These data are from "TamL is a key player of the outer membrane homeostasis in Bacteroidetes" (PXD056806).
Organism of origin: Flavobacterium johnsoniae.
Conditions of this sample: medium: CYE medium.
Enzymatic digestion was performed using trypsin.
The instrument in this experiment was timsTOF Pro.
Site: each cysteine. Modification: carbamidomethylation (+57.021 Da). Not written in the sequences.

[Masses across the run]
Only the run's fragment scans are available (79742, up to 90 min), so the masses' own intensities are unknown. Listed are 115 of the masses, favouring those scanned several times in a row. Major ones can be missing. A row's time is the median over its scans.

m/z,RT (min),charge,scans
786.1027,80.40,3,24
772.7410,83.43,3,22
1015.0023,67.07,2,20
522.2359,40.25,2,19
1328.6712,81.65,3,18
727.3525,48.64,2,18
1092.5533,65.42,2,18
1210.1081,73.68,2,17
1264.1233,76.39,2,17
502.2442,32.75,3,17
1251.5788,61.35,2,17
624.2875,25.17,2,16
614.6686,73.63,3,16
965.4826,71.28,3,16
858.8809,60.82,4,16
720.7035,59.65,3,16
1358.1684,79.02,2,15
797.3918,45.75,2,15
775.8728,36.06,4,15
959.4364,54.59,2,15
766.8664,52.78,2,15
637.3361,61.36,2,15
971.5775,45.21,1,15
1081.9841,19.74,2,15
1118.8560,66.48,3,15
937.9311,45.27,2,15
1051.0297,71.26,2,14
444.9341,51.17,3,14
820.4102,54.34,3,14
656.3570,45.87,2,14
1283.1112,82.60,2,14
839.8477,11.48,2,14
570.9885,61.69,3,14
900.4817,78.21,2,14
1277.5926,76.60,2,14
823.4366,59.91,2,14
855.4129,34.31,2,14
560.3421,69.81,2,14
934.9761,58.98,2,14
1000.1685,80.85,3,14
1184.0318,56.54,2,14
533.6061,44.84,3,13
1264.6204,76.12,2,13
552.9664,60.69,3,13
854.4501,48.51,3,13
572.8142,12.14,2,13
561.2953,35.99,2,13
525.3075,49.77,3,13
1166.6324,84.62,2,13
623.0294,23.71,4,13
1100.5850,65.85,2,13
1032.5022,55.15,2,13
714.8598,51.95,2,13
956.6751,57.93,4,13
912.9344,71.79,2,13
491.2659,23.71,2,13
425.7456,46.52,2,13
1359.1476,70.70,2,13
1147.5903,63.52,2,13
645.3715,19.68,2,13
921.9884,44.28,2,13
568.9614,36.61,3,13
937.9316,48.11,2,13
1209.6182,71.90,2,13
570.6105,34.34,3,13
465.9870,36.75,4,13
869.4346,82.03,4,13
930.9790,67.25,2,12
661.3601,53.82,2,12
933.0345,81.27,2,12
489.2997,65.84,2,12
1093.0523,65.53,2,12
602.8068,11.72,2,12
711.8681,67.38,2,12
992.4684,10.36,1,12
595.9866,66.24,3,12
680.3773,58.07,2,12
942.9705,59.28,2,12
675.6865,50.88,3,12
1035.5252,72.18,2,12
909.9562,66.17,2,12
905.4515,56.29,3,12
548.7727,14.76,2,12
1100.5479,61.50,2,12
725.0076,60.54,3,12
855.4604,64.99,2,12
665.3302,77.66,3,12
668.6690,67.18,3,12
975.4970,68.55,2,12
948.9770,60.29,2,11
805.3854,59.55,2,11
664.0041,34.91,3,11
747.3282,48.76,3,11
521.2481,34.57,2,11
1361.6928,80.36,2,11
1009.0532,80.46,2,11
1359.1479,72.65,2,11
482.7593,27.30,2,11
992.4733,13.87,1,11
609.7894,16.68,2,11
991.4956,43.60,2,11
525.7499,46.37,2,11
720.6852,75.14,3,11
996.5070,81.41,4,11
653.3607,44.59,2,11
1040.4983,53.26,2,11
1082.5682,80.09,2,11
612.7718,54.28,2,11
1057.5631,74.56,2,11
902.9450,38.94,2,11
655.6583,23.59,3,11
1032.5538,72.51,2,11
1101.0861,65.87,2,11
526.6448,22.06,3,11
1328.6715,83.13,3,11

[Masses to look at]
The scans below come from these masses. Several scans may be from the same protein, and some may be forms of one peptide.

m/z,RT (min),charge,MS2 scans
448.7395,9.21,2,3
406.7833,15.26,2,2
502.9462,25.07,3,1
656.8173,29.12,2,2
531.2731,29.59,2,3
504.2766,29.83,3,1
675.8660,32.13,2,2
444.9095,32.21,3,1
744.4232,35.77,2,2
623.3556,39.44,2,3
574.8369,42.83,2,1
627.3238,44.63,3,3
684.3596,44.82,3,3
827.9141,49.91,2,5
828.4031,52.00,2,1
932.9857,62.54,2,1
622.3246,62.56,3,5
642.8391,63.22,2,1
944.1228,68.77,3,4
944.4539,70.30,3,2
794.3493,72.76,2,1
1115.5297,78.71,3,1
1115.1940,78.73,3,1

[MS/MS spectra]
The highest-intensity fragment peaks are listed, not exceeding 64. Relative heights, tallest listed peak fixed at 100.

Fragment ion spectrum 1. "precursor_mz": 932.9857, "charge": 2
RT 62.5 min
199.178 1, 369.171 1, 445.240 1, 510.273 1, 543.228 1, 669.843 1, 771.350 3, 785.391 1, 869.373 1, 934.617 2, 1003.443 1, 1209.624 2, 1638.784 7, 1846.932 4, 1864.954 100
Peaks accounted for: {"y10": 1209.624, "y11++": 669.843, "y15": 1638.784, "b8": 771.350, "a2": 199.178, "precursor": 1864.954}
Best hit: LLGGGEEDTIEFTIDKK
Chance of being right: 90%
Protein: Blue (Type 1) copper domain protein (Fjoh_2412, A5FH82)

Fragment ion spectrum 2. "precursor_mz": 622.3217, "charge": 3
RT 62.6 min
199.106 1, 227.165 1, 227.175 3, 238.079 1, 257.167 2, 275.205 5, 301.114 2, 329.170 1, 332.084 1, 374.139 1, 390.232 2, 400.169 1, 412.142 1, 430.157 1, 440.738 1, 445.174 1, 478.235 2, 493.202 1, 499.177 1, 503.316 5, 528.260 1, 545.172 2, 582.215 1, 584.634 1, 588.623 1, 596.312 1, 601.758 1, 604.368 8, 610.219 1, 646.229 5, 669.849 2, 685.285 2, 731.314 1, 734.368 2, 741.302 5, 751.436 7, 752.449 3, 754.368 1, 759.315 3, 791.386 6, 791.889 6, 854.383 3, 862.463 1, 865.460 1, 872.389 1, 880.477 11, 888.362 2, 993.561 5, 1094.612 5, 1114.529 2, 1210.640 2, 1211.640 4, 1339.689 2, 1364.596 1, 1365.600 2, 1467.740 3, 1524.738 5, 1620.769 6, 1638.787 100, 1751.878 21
Peaks accounted for: {"y2": 275.205, "y3": 390.232, "y4": 503.316, "y5": 604.368, "y6": 751.436, "y7": 880.477, "y7++": 440.738, "y8": 993.561, "y9": 1094.612, "y11++": 669.849, "y12": 1467.740, "y12++": 734.368, "y13": 1524.738, "y14++": 791.386, "y15": 1638.787, "y16": 1751.878, "b2": 227.175, "b9": 872.389, "b11": 1114.529, "y7-H2O": 862.463, "y10-H2O++": 596.312, "y13-NH3++": 754.368, "y15-H2O": 1620.769, "b9-H2O": 854.383, "internal-GGGE": 301.114, "y14++ isotope": 791.889}
Best hit: LLGGGEEDTIEFTIDKK
Chance of being right: 99%
Protein: Blue (Type 1) copper domain protein (Fjoh_2412, A5FH82)

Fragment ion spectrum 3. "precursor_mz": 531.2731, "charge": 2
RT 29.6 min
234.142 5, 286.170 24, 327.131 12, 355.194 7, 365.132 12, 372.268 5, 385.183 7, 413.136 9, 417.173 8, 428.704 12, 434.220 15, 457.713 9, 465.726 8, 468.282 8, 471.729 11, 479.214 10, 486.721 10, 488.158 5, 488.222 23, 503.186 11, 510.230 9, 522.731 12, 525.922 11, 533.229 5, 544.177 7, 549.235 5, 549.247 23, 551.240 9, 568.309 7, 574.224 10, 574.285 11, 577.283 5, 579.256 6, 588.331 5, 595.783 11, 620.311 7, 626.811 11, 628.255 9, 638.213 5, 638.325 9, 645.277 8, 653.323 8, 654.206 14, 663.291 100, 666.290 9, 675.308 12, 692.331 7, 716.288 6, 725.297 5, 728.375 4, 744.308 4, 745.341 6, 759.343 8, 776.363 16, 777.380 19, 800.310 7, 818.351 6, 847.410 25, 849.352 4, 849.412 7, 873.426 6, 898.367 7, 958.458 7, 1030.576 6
Peaks accounted for: -
Best hit: no reliable match

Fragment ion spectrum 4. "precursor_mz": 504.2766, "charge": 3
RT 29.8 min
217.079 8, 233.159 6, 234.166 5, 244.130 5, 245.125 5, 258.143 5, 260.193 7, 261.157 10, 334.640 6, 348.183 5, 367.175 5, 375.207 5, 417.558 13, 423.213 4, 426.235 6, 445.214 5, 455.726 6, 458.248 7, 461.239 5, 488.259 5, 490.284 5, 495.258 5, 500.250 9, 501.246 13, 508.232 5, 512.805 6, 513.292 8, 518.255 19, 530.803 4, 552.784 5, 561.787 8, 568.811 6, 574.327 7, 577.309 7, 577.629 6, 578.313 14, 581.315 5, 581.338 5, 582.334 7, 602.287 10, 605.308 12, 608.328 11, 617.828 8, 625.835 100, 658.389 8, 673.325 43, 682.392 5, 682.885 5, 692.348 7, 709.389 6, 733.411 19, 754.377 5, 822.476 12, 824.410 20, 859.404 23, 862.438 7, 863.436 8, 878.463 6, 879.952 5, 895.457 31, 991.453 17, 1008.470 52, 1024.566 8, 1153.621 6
Peaks accounted for: {"y5": 605.308, "y6": 733.411, "y8": 1024.566, "y9": 1153.621, "y9++": 577.309, "y10++": 625.835, "y10+++": 417.558, "b2": 261.157, "b9++": 561.787, "y2-H2O": 258.143, "y7-H2O": 878.463, "b9-H2O++": 552.784}
Best hit: FIPEKYKTDLEK
Chance of being right: 99%
Protein: Surface antigen (D15) (Fjoh_1690, A5FJ90)

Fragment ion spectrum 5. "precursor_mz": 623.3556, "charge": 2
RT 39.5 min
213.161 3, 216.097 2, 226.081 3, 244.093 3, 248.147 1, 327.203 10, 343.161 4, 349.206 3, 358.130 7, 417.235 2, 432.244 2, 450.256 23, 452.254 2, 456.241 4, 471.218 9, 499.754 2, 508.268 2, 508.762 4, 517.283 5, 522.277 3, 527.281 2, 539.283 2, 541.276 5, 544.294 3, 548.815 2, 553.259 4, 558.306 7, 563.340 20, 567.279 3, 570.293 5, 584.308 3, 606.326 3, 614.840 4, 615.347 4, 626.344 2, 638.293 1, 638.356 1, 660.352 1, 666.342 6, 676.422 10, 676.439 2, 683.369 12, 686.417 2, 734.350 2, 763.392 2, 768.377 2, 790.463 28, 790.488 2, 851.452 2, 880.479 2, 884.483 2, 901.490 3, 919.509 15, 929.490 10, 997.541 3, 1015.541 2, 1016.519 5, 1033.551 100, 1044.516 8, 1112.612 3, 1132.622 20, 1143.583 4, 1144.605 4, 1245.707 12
Peaks accounted for: {"y3": 349.206, "y4": 450.256, "y5": 563.340, "y6": 676.422, "y7": 790.463, "y8": 919.509, "y9": 1033.551, "y9++": 517.283, "y10": 1132.622, "b2": 213.161, "b3": 327.203, "b4": 456.241, "b5": 570.293, "b6": 683.369, "y4-H2O": 432.244, "y8-H2O": 901.490, "y9-H2O": 1015.541, "y9-NH3": 1016.519, "y9-H2O++": 508.268, "y9-NH3++": 508.762, "y10-NH3++": 558.306, "b5-NH3": 553.259, "b6-NH3": 666.342, "b8-NH3": 880.479, "precursor-NH3++": 614.840, "precursor": 1245.707, "internal-NE-CO": 216.097, "internal-NE-H2O": 226.081, "internal-NE": 244.093, "internal-VNE": 343.161, "internal-ITTT": 417.235, "internal-NENL": 471.218, "precursor-NH3++ isotope": 615.347}
Best hit: IVNENLITTTK
Chance of being right: 99%
Protein: Surface antigen (D15) (Fjoh_1690, A5FJ90)

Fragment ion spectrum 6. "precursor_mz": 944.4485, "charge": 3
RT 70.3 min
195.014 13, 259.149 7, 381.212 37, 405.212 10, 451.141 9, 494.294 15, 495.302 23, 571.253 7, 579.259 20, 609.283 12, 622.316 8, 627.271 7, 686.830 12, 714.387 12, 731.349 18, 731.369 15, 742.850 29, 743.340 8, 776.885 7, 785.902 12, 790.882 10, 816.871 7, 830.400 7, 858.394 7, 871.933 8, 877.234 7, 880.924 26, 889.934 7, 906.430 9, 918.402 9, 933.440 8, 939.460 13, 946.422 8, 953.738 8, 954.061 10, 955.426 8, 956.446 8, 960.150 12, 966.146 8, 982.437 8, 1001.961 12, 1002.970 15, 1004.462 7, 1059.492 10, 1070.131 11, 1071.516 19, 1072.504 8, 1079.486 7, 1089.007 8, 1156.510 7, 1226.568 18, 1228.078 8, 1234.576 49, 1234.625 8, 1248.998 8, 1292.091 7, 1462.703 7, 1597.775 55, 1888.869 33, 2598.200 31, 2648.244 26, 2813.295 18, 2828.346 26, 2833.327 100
Peaks accounted for: {"y3": 381.212, "y4": 494.294, "y6": 714.387, "y9": 1071.516, "y10": 1234.576, "y12++": 731.349, "b11": 1156.510, "b14++": 742.850, "b15": 1597.775, "b16++": 880.924, "b17": 1888.869, "b18++": 1001.961, "b19++": 1059.492, "b23": 2598.200, "y10-NH3++": 609.283, "b15-NH3++": 790.882, "b20-NH3++": 1079.486, "internal-LYQ": 405.212}
Best hit: IADNTKPDGEDITNLYQNN(deam)GYLFSK
Chance of being right: 75%
Could also be: IADNTKPDGEDITNLYQN(deam)NGYLFSK (prob. 5%); IADNTKPDGEDITNLYQ(deam)NNGYLFSK (prob. 5%)
Protein: Surface antigen (D15) (Fjoh_1690, A5FJ90)

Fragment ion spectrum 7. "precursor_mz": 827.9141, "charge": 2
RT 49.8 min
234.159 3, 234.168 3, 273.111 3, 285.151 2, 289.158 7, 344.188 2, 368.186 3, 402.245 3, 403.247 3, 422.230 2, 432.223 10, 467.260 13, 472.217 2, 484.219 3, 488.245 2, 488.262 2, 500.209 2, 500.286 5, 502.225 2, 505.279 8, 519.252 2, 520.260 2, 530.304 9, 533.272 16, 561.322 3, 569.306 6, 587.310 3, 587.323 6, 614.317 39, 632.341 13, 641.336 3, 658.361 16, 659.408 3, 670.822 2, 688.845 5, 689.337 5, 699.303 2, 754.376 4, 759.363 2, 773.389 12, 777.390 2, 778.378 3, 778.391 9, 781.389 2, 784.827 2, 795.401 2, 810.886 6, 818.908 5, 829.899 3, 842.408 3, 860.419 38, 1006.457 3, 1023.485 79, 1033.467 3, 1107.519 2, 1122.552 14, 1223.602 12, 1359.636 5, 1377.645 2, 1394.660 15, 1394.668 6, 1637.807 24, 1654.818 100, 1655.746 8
Peaks accounted for: {"y2": 289.158, "y3": 402.245, "y4": 530.304, "y5": 658.361, "y6": 773.389, "y7": 860.419, "y8": 1023.485, "y9": 1122.552, "y10": 1223.602, "y12": 1394.668, "y13++": 754.376, "b4": 432.223, "b5": 533.272, "b6": 632.341, "b7": 795.401, "y5-NH3": 641.336, "y7-H2O": 842.408, "y8-NH3": 1006.457, "y12-NH3": 1377.645, "b7-H2O": 777.390, "b7-NH3": 778.378, "b10-H2O": 1107.519, "a5": 505.279, "precursor-H2O++": 818.908, "precursor": 1654.818}
Best hit: FLGNTVYSDQQLNR
Chance of being right: 99%
Protein: Surface antigen (D15) (Fjoh_1690, A5FJ90)

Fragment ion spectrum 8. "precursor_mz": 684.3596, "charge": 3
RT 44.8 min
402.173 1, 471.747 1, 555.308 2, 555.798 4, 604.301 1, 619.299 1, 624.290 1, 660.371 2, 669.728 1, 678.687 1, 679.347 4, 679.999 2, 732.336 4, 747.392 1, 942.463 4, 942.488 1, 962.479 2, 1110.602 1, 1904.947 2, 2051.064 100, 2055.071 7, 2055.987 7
Peaks accounted for: {"y7": 732.336, "y9": 942.463, "y9++": 471.747, "b6": 747.392, "b9++": 555.308, "b11++": 660.371, "b17": 1904.947, "precursor-NH3+++": 678.687, "precursor": 2051.064}
Best hit: KLFDKDAYKPLPMGDGQK
Chance of being right: 60%
Could also be: anything else (prob. 40%)
Protein: Surface antigen (D15) (Fjoh_1690, A5FJ90), if the peptide is right

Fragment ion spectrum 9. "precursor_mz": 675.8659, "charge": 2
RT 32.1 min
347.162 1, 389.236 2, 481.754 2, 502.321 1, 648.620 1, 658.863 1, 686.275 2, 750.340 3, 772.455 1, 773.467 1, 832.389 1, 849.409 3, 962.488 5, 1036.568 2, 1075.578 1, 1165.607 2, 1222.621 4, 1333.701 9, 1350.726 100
Peaks accounted for: {"y3": 389.236, "y4": 502.321, "y7": 772.455, "y9": 1036.568, "y10": 1165.607, "y11": 1222.621, "b6++": 347.162, "b7": 750.340, "b8": 849.409, "b9": 962.488, "b9++": 481.754, "b10": 1075.578, "b8-NH3": 832.389, "precursor": 1350.726}
Best hit: KGETYNGVLLEK
Chance of being right: 99%
Protein: Surface antigen (D15) (Fjoh_1690, A5FJ90)

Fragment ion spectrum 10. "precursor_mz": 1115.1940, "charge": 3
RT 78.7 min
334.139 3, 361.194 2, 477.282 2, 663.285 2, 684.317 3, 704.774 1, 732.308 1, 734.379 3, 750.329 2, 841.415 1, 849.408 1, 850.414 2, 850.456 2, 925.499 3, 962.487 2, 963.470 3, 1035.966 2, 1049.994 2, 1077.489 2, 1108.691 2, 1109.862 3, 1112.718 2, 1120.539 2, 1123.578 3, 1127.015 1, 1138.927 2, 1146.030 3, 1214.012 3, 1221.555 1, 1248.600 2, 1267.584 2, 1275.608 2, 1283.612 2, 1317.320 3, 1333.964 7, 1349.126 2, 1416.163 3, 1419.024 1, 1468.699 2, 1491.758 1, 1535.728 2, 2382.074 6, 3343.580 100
Peaks accounted for: {"y12++": 684.317, "y19++": 1077.489, "y20++": 1127.015, "y21": 2382.074, "y23++": 1283.612, "y27++": 1535.728, "b8": 849.408, "b9": 962.487, "precursor": 3343.580}
Best hit: VSSLEDFAIEVTSEPEKDFNNAMGQESLTR
Chance of being right: 60%
Could also be: anything else (prob. 40%)
Protein: Fjo17 (fjo17, Q8KRP1), if the peptide is right

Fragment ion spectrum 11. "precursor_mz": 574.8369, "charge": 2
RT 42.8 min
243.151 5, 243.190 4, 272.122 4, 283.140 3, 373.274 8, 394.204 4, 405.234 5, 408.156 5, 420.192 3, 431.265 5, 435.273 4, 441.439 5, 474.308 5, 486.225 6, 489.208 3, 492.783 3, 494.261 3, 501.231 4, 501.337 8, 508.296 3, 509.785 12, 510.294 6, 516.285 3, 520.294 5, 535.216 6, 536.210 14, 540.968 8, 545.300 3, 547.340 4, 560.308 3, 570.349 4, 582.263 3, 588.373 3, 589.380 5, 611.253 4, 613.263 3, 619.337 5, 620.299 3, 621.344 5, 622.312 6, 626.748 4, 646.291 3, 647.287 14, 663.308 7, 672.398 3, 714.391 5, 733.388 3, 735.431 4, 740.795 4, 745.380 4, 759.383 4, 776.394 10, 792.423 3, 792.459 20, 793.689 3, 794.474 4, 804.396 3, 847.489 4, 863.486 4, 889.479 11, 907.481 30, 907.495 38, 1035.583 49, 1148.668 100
Peaks accounted for: {"y3": 373.274, "y4": 501.337, "y5": 588.373, "y6": 735.431, "y7": 792.459, "y8": 907.495, "y9": 1035.583, "b7": 776.394, "b8": 889.479, "y9-NH3++": 509.785, "b9-H2O++": 492.783, "precursor": 1148.668}
Best hit: IKDGFSQIIK
Chance of being right: 99%
Protein: PD-(D/E)XK nuclease superfamily protein (Fjoh_3587, A5FDX0)

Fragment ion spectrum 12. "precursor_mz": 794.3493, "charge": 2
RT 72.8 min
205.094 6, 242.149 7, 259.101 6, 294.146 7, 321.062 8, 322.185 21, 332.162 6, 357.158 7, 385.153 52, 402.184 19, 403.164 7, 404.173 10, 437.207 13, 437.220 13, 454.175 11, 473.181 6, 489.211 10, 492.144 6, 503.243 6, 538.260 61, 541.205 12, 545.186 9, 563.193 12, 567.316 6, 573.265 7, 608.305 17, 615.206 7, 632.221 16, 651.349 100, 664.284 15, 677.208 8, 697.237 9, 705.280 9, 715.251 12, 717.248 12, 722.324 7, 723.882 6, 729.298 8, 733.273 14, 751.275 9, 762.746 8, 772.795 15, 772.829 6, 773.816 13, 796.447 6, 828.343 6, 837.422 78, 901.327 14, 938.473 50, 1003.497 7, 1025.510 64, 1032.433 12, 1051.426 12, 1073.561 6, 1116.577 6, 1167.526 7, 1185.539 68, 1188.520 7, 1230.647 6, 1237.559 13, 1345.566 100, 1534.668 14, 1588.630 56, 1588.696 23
Peaks accounted for: {"y2": 322.185, "y3": 437.220, "y4": 538.260, "y5": 651.349, "y6": 837.422, "y7": 938.473, "y8": 1025.510, "y9": 1185.539, "y10": 1345.566, "b3": 403.164, "b4": 563.193, "b6": 751.275, "y9-H2O": 1167.526, "y10-H2O++": 664.284, "b3-H2O": 385.153, "b4-H2O": 545.186, "b5-H2O": 632.221, "b6-H2O": 733.273, "b8-H2O": 1032.433}
Best hit: ELCCSTWLTDFR
Chance of being right: 99%
Protein: Fjo17 (fjo17, Q8KRP1)

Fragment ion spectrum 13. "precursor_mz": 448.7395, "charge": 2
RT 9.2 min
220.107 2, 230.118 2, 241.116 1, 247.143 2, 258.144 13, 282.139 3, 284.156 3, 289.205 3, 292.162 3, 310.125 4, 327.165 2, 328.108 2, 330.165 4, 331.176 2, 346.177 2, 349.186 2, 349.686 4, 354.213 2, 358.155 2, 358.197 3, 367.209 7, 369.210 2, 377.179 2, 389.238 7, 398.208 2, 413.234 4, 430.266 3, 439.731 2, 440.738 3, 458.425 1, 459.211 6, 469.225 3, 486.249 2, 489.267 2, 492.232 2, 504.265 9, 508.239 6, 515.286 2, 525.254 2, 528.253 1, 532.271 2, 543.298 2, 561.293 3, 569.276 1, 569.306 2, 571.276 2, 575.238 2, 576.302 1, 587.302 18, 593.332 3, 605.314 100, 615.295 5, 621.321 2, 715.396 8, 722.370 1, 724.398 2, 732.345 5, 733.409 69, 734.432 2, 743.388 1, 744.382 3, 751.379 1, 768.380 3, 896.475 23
Peaks accounted for: {"y3": 389.238, "y4": 504.265, "y5": 605.314, "y6": 733.409, "y6++": 367.209, "b2": 292.162, "b4": 508.239, "b5": 621.321, "y2-H2O": 258.144, "y4-H2O": 486.249, "y5-H2O": 587.302, "y6-H2O": 715.396, "y6-H2O++": 358.197, "a5": 593.332, "precursor-H2O++": 439.731, "precursor": 896.475, "internal-TDL": 330.165, "internal-TDLE": 459.211}
Best hit: YKTDLEK
Chance of being right: 99%
Protein: Surface antigen (D15) (Fjoh_1690, A5FJ90)

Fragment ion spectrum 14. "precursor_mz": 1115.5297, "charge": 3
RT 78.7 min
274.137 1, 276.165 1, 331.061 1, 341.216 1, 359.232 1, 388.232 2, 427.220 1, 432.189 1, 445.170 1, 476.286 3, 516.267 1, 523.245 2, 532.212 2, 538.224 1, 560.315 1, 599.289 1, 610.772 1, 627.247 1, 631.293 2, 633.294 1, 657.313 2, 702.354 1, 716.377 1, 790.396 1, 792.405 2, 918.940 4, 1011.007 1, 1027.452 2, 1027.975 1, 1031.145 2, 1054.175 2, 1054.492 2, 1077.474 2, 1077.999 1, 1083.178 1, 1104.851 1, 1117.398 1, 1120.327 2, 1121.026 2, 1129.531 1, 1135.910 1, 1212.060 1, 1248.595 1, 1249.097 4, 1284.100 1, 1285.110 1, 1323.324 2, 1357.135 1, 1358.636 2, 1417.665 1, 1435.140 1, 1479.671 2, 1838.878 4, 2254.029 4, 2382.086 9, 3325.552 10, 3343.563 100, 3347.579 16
Peaks accounted for: {"y2": 276.165, "y4": 476.286, "y7": 790.396, "y16++": 918.940, "y19++": 1077.474, "y21": 2382.086, "y24++": 1357.135, "b3": 274.137, "b5": 516.267, "b6": 631.293, "b22++": 1212.060, "precursor": 3343.563}
Best hit: VSSLEDFAIEVTSEPEKDFNNAMGQESLTR via the M+1 peak
Chance of being right: 35%
Could also be: VSSLEDFAIEVTSEPEKDFNN(deam)AMGQESLTR (prob. 20%); VSSLEDFAIEVTSEPEKDFN(deam)NAMGQESLTR (prob. 15%); anything else (prob. 30%)
Protein: Fjo17 (fjo17, Q8KRP1), if the peptide is right

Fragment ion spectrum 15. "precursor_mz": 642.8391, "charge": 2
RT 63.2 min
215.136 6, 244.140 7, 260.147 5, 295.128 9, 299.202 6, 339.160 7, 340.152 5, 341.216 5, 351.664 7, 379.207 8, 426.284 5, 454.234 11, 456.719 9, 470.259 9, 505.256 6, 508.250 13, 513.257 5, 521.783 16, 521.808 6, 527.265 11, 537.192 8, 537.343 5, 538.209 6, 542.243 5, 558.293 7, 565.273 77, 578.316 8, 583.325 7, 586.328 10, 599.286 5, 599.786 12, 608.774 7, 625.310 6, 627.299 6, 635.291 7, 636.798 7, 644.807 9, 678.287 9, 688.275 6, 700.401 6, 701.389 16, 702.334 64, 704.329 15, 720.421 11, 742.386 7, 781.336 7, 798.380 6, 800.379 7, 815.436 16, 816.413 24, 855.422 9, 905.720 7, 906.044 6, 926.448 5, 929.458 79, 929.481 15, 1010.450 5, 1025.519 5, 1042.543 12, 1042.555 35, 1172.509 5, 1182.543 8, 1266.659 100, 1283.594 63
Peaks accounted for: {"y5": 702.334, "y5++": 351.664, "b3": 341.216, "b4": 470.259, "y6-NH3": 798.380, "y7-H2O": 926.448}
Best hit: VLQELFYNMK
Chance of being right: 80%
Could also be: anything else (prob. 20%)
Protein: Tetratricopeptide repeat-containing protein (SAMN05444388_10310, A0A1M5KBM1), if the peptide is right

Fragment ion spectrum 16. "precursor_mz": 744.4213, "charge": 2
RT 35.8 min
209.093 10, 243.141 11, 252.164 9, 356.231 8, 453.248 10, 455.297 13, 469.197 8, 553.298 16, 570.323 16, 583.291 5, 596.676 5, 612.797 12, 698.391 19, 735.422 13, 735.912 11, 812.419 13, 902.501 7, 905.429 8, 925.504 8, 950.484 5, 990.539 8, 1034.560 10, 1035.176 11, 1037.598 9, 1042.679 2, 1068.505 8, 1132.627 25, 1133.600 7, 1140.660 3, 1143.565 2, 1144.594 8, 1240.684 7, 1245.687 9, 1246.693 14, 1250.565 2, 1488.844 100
Against scan 5, this peptide measures about 242.13 Da heavier. Recurring here: that scan's y10. Shifted by that mass: that scan's b2 to 455.297 (b4 here), b5 to 812.419 (b7 here), b6 to 925.504 (b8 here).
Peaks accounted for: {"y10": 1132.627, "y11": 1245.687, "b2": 243.141, "b3": 356.231, "b4": 455.297, "b6": 698.391, "b7": 812.419, "b8": 925.504, "b10++": 570.323, "b11": 1240.684, "y8-NH3": 902.501, "precursor-H2O++": 735.422, "precursor-NH3++": 735.912}
Best hit: NKIVNENLITTTK
Chance of being right: 99%
Protein: Surface antigen (D15) (Fjoh_1690, A5FJ90)

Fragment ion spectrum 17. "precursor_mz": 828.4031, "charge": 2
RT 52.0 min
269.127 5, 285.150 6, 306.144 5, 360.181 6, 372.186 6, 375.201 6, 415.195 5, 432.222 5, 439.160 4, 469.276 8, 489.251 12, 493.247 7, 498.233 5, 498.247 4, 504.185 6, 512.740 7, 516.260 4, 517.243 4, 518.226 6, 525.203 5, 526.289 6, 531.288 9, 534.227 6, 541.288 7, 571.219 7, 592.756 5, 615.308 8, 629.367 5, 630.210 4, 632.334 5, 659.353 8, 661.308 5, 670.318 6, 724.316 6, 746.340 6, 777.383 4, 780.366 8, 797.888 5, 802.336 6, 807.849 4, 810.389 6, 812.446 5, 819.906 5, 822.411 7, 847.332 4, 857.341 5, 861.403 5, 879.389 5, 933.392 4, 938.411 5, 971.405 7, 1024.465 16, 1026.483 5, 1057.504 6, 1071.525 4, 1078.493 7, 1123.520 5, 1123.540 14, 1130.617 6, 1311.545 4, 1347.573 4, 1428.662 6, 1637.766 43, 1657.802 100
Compared with scan 7, the neutral mass is about 0.98 Da heavier. Shared peaks include that scan's b4 and b6. Moved by the same mass: scan 7's y4 to 531.288, y5 to 659.353, y7 to 861.403, y8 to 1024.465, y9 to 1123.540.
Peaks accounted for: {"y4": 531.288, "y5": 659.353, "y7": 861.403, "y8": 1024.465, "y8++": 512.740, "y9": 1123.540, "b4": 432.222, "b6": 632.334, "y11-NH3++": 661.308, "b4-NH3": 415.195, "b6-NH3": 615.308, "b7-H2O": 777.383}
Best hit: FLGNTVYSDQQLN(deam)R
Chance of being right: 50%
Could also be: FLGNTVYSDQQ(deam)LNR (prob. 30%); anything else (prob. 20%)
Protein: Surface antigen (D15) (Fjoh_1690, A5FJ90), if the peptide is right

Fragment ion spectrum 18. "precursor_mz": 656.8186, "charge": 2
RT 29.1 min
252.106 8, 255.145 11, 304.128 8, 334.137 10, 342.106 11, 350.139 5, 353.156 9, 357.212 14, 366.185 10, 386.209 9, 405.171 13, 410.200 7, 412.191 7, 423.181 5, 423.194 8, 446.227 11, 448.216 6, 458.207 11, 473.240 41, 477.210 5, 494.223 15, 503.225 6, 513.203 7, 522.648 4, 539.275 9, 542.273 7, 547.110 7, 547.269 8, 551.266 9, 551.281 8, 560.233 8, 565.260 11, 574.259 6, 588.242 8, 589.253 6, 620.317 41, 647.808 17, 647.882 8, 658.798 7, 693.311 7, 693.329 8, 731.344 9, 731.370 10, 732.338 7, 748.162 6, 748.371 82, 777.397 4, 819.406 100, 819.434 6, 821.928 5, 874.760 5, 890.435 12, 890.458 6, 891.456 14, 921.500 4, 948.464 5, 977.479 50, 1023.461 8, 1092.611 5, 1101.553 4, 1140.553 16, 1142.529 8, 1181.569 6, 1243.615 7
Peaks accounted for: {"y3": 386.209, "y4": 473.240, "y5": 620.317, "y6": 748.371, "y7": 819.406, "y8": 890.458, "y9": 977.479, "y10": 1140.553, "b4": 423.194, "b5": 494.223, "b6": 565.260, "b7": 693.329, "y2-NH3": 255.145, "y6-NH3": 731.344, "b4-H2O": 405.171, "b10-H2O": 1023.461, "precursor-H2O++": 647.808, "internal-QFSN": 477.210}
Best hit: ATYSAAQFSNPR
Chance of being right: 99%
Protein: DUF4251 domain-containing protein (SAMN05444388_101621, A0A1M5GYG9)

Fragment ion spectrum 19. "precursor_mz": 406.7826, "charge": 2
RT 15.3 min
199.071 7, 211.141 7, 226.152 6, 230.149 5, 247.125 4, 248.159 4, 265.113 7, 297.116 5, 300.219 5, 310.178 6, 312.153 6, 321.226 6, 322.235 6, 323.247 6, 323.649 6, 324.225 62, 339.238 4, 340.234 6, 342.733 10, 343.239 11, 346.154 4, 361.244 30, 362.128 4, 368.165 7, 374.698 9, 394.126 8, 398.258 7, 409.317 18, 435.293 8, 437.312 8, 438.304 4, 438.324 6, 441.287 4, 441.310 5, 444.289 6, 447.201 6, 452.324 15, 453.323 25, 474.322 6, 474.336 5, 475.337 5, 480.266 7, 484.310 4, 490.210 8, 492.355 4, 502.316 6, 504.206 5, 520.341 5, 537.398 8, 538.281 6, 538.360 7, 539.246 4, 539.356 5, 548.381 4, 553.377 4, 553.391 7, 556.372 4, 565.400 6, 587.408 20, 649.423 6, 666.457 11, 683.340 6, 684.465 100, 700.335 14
Peaks accounted for: {"y2": 248.159, "y3": 361.244, "y4": 474.322, "y5": 587.408, "y6": 684.465, "y6++": 342.733, "b2": 226.152, "b3": 339.238, "b4": 452.324, "b5": 565.400, "b6": 666.457, "y2-H2O": 230.149, "y3-H2O": 343.239, "b3-H2O": 321.226, "b4-NH3": 435.293, "b5-NH3": 548.381, "b6-NH3": 649.423, "internal-PI": 211.141, "internal-PII": 324.225, "internal-PIII": 437.312, "internal-PIIIT": 538.360}
Best hit: KPIIITK
Chance of being right: 99%
Protein: Fjo17 (fjo17, Q8KRP1)

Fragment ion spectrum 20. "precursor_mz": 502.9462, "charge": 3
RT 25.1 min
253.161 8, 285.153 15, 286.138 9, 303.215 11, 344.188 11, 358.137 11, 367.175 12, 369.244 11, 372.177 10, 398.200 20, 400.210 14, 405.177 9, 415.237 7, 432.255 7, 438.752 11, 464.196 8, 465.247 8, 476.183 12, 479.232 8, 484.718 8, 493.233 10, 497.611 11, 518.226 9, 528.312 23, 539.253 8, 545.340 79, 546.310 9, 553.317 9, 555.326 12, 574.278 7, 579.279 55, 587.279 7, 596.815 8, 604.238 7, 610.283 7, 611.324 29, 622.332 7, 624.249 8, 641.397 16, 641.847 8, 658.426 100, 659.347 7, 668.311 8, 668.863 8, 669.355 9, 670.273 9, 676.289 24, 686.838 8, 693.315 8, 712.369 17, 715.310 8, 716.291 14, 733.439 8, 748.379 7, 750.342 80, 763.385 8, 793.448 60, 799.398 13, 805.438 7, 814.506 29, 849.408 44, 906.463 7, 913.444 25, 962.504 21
Relative to scan 9, this peptide measures about 156.10 Da heavier. The peaks in common include scan 9's b7, b8 and b9. Moved by the same mass: scan 9's y3 to 545.340 (y4 here), y4 to 658.426 (y5 here).
Peaks accounted for: {"y2": 303.215, "y3": 432.255, "y4": 545.340, "y5": 658.426, "y7": 814.506, "y9++": 546.310, "b5": 579.279, "b6": 693.315, "b7": 750.342, "b8": 849.408, "b9": 962.504, "y3-NH3": 415.237, "y4-NH3": 528.312, "y5-NH3": 641.397, "b4-H2O": 398.200, "b6-NH3": 676.289}
Best hit: KGETYNGVLLEKR
Chance of being right: 99%
Protein: Surface antigen (D15) (Fjoh_1690, A5FJ90)

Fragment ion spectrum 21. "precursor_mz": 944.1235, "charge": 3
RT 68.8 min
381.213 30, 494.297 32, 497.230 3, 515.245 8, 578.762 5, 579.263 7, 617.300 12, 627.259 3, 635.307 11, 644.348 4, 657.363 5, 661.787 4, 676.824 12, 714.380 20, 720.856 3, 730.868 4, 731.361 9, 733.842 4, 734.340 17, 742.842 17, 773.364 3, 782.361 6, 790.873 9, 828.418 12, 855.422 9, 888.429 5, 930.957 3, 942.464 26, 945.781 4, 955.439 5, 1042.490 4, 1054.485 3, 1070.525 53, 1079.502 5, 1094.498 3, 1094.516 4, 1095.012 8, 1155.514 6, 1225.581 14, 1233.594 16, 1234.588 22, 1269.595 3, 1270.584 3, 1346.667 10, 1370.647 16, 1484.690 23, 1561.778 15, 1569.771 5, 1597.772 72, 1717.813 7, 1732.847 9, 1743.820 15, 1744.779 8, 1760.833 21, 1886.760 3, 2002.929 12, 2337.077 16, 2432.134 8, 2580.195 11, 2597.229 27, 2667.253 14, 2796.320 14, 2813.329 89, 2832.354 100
Peaks accounted for: {"y3": 381.213, "y4": 494.297, "y5": 657.363, "y6": 714.380, "y7": 828.418, "y8": 942.464, "y9": 1070.525, "y10": 1233.594, "y10++": 617.300, "y11": 1346.667, "y12++": 730.868, "y13": 1561.778, "y19++": 1094.516, "b5": 515.245, "b8": 855.422, "b11++": 578.762, "b12": 1269.595, "b12++": 635.307, "b13": 1370.647, "b14": 1484.690, "b14++": 742.842, "b15": 1597.772, "b16": 1760.833, "b18": 2002.929, "b21": 2337.077, "b22++": 1225.581, "b23": 2597.229, "b5-H2O": 497.230, "b13-H2O++": 676.824, "b14-H2O++": 733.842, "b14-NH3++": 734.340, "b15-NH3++": 790.873, "b16-NH3": 1743.820, "b22-H2O": 2432.134, "b23-NH3": 2580.195, "b24-NH3": 2667.253, "a15": 1569.771, "a16": 1732.847, "internal-PDGEDI": 627.259, "b11++ isotope": 579.263, "y19++ isotope": 1095.012, "y10 isotope": 1234.588}
Best hit: IADNTKPDGEDITNLYQNNGYLFSK
Chance of being right: 99%
Protein: Surface antigen (D15) (Fjoh_1690, A5FJ90)

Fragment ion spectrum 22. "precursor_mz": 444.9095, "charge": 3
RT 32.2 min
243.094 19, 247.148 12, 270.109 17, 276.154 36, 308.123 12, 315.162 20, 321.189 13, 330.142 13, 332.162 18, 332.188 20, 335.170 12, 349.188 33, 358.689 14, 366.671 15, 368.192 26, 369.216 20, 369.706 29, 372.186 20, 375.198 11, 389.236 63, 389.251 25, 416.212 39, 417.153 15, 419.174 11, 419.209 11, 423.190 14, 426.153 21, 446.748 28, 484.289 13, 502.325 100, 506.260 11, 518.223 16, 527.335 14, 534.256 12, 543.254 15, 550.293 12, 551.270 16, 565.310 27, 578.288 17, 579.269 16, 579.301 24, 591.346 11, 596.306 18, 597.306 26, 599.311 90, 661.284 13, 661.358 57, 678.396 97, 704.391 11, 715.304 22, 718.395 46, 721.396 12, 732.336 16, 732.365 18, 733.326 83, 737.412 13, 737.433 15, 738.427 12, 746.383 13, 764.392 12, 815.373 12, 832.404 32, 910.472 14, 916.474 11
Peaks accounted for: -
Best hit: unknown

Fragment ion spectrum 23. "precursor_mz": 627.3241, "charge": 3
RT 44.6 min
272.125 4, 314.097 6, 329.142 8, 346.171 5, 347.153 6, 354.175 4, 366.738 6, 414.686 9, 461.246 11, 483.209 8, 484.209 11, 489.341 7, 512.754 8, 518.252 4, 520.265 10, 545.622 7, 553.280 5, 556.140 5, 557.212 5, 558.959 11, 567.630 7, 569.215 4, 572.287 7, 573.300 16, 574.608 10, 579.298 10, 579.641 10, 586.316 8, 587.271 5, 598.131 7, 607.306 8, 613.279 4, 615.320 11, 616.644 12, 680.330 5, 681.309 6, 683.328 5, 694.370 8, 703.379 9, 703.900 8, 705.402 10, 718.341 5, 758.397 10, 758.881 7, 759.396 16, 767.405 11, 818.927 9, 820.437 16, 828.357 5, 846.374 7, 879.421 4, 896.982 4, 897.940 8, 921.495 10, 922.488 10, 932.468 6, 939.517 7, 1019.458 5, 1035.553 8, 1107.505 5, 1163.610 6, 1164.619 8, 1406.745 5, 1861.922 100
Peaks accounted for: {"y4": 489.341, "y6": 705.402, "y7": 820.437, "y8": 921.495, "y8++": 461.246, "y10": 1163.610, "y12++": 703.379, "y13++": 767.405, "y14+++": 545.622, "y15+++": 579.298, "b4": 347.153, "b8": 846.374, "y10-H2O++": 573.300, "y12-H2O++": 694.370, "y13-H2O++": 758.397, "y13-NH3++": 758.881, "b4-H2O": 329.142, "y10 isotope": 1164.619}
Best hit: SGTTQEIEITDSELTKK
Chance of being right: 99%
Protein: PD-(D/E)XK nuclease superfamily protein (Fjoh_3587, A5FDX0)

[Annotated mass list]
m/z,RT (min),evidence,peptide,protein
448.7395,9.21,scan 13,YKTDLEK,Surface antigen (D15) (A5FJ90)
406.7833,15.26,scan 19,KPIIITK,fjo17
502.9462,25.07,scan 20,KGETYNGVLLEKR,Surface antigen (D15) (A5FJ90)
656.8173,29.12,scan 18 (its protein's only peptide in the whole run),ATYSAAQFSNPR,DUF4251 domain-containing protein (A0A1M5GYG9) (rests on one peptide)
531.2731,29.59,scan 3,unassigned,-
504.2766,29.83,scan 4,FIPEKYKTDLEK,Surface antigen (D15) (A5FJ90)
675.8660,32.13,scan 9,KGETYNGVLLEK,Surface antigen (D15) (A5FJ90)
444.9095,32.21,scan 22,unassigned,-
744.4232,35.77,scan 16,NKIVNENLITTTK,Surface antigen (D15) (A5FJ90)
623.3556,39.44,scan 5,IVNENLITTTK,Surface antigen (D15) (A5FJ90)
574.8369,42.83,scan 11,IKDGFSQIIK,PD-(D/E)XK nuclease superfamily protein (A5FDX0)
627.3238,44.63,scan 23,SGTTQEIEITDSELTKK,PD-(D/E)XK nuclease superfamily protein (A5FDX0)
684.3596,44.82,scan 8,KLFDKDAYKPLPMGDGQK (uncertain),"Surface antigen (D15) (A5FJ90), if the peptide is right"
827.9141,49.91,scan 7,FLGNTVYSDQQLNR,Surface antigen (D15) (A5FJ90)
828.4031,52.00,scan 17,FLGNTVYSDQQLN(deam)R (uncertain),"Surface antigen (D15) (A5FJ90), if the peptide is right"
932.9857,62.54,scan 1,LLGGGEEDTIEFTIDKK,Blue (Type 1) copper domain protein (A5FH82)
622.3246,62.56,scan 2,LLGGGEEDTIEFTIDKK,Blue (Type 1) copper domain protein (A5FH82)
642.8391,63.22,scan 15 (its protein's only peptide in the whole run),VLQELFYNMK (uncertain),"Tetratricopeptide repeat-containing protein (A0A1M5KBM1), if the peptide is right (rests on one peptide)"
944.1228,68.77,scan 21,IADNTKPDGEDITNLYQNNGYLFSK,Surface antigen (D15) (A5FJ90)
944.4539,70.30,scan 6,IADNTKPDGEDITNLYQNN(deam)GYLFSK (site uncertain),Surface antigen (D15) (A5FJ90)
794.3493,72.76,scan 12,ELCCSTWLTDFR,fjo17
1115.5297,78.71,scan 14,VSSLEDFAIEVTSEPEKDFNNAMGQESLTR via the M+1 peak (only a guess),"fjo17, if the peptide is right"
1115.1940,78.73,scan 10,VSSLEDFAIEVTSEPEKDFNNAMGQESLTR (uncertain),"fjo17, if the peptide is right"

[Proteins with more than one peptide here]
- Scans 4, 5, 6, 7, 9, 13, 16, 20 and 21: 8 peptides of Surface antigen (D15) (Fjoh_1690, A5FJ90). These scans cover residues 138-150, 232-243, 291-304 and 310-347 of its 900 residues. Scans 8 and 17 may belong here too.
- Scans 11 and 23: 2 peptides of PD-(D/E)XK nuclease superfamily protein (Fjoh_3587, A5FDX0). These scans cover residues 233-242 and 302-318 of its 318 residues.
- Scans 12 and 19: 2 peptides of Fjo17 (fjo17, Q8KRP1). These scans cover residues 179-190 and 406-412 of its 417 residues. Scans 10 and 14 may belong here too.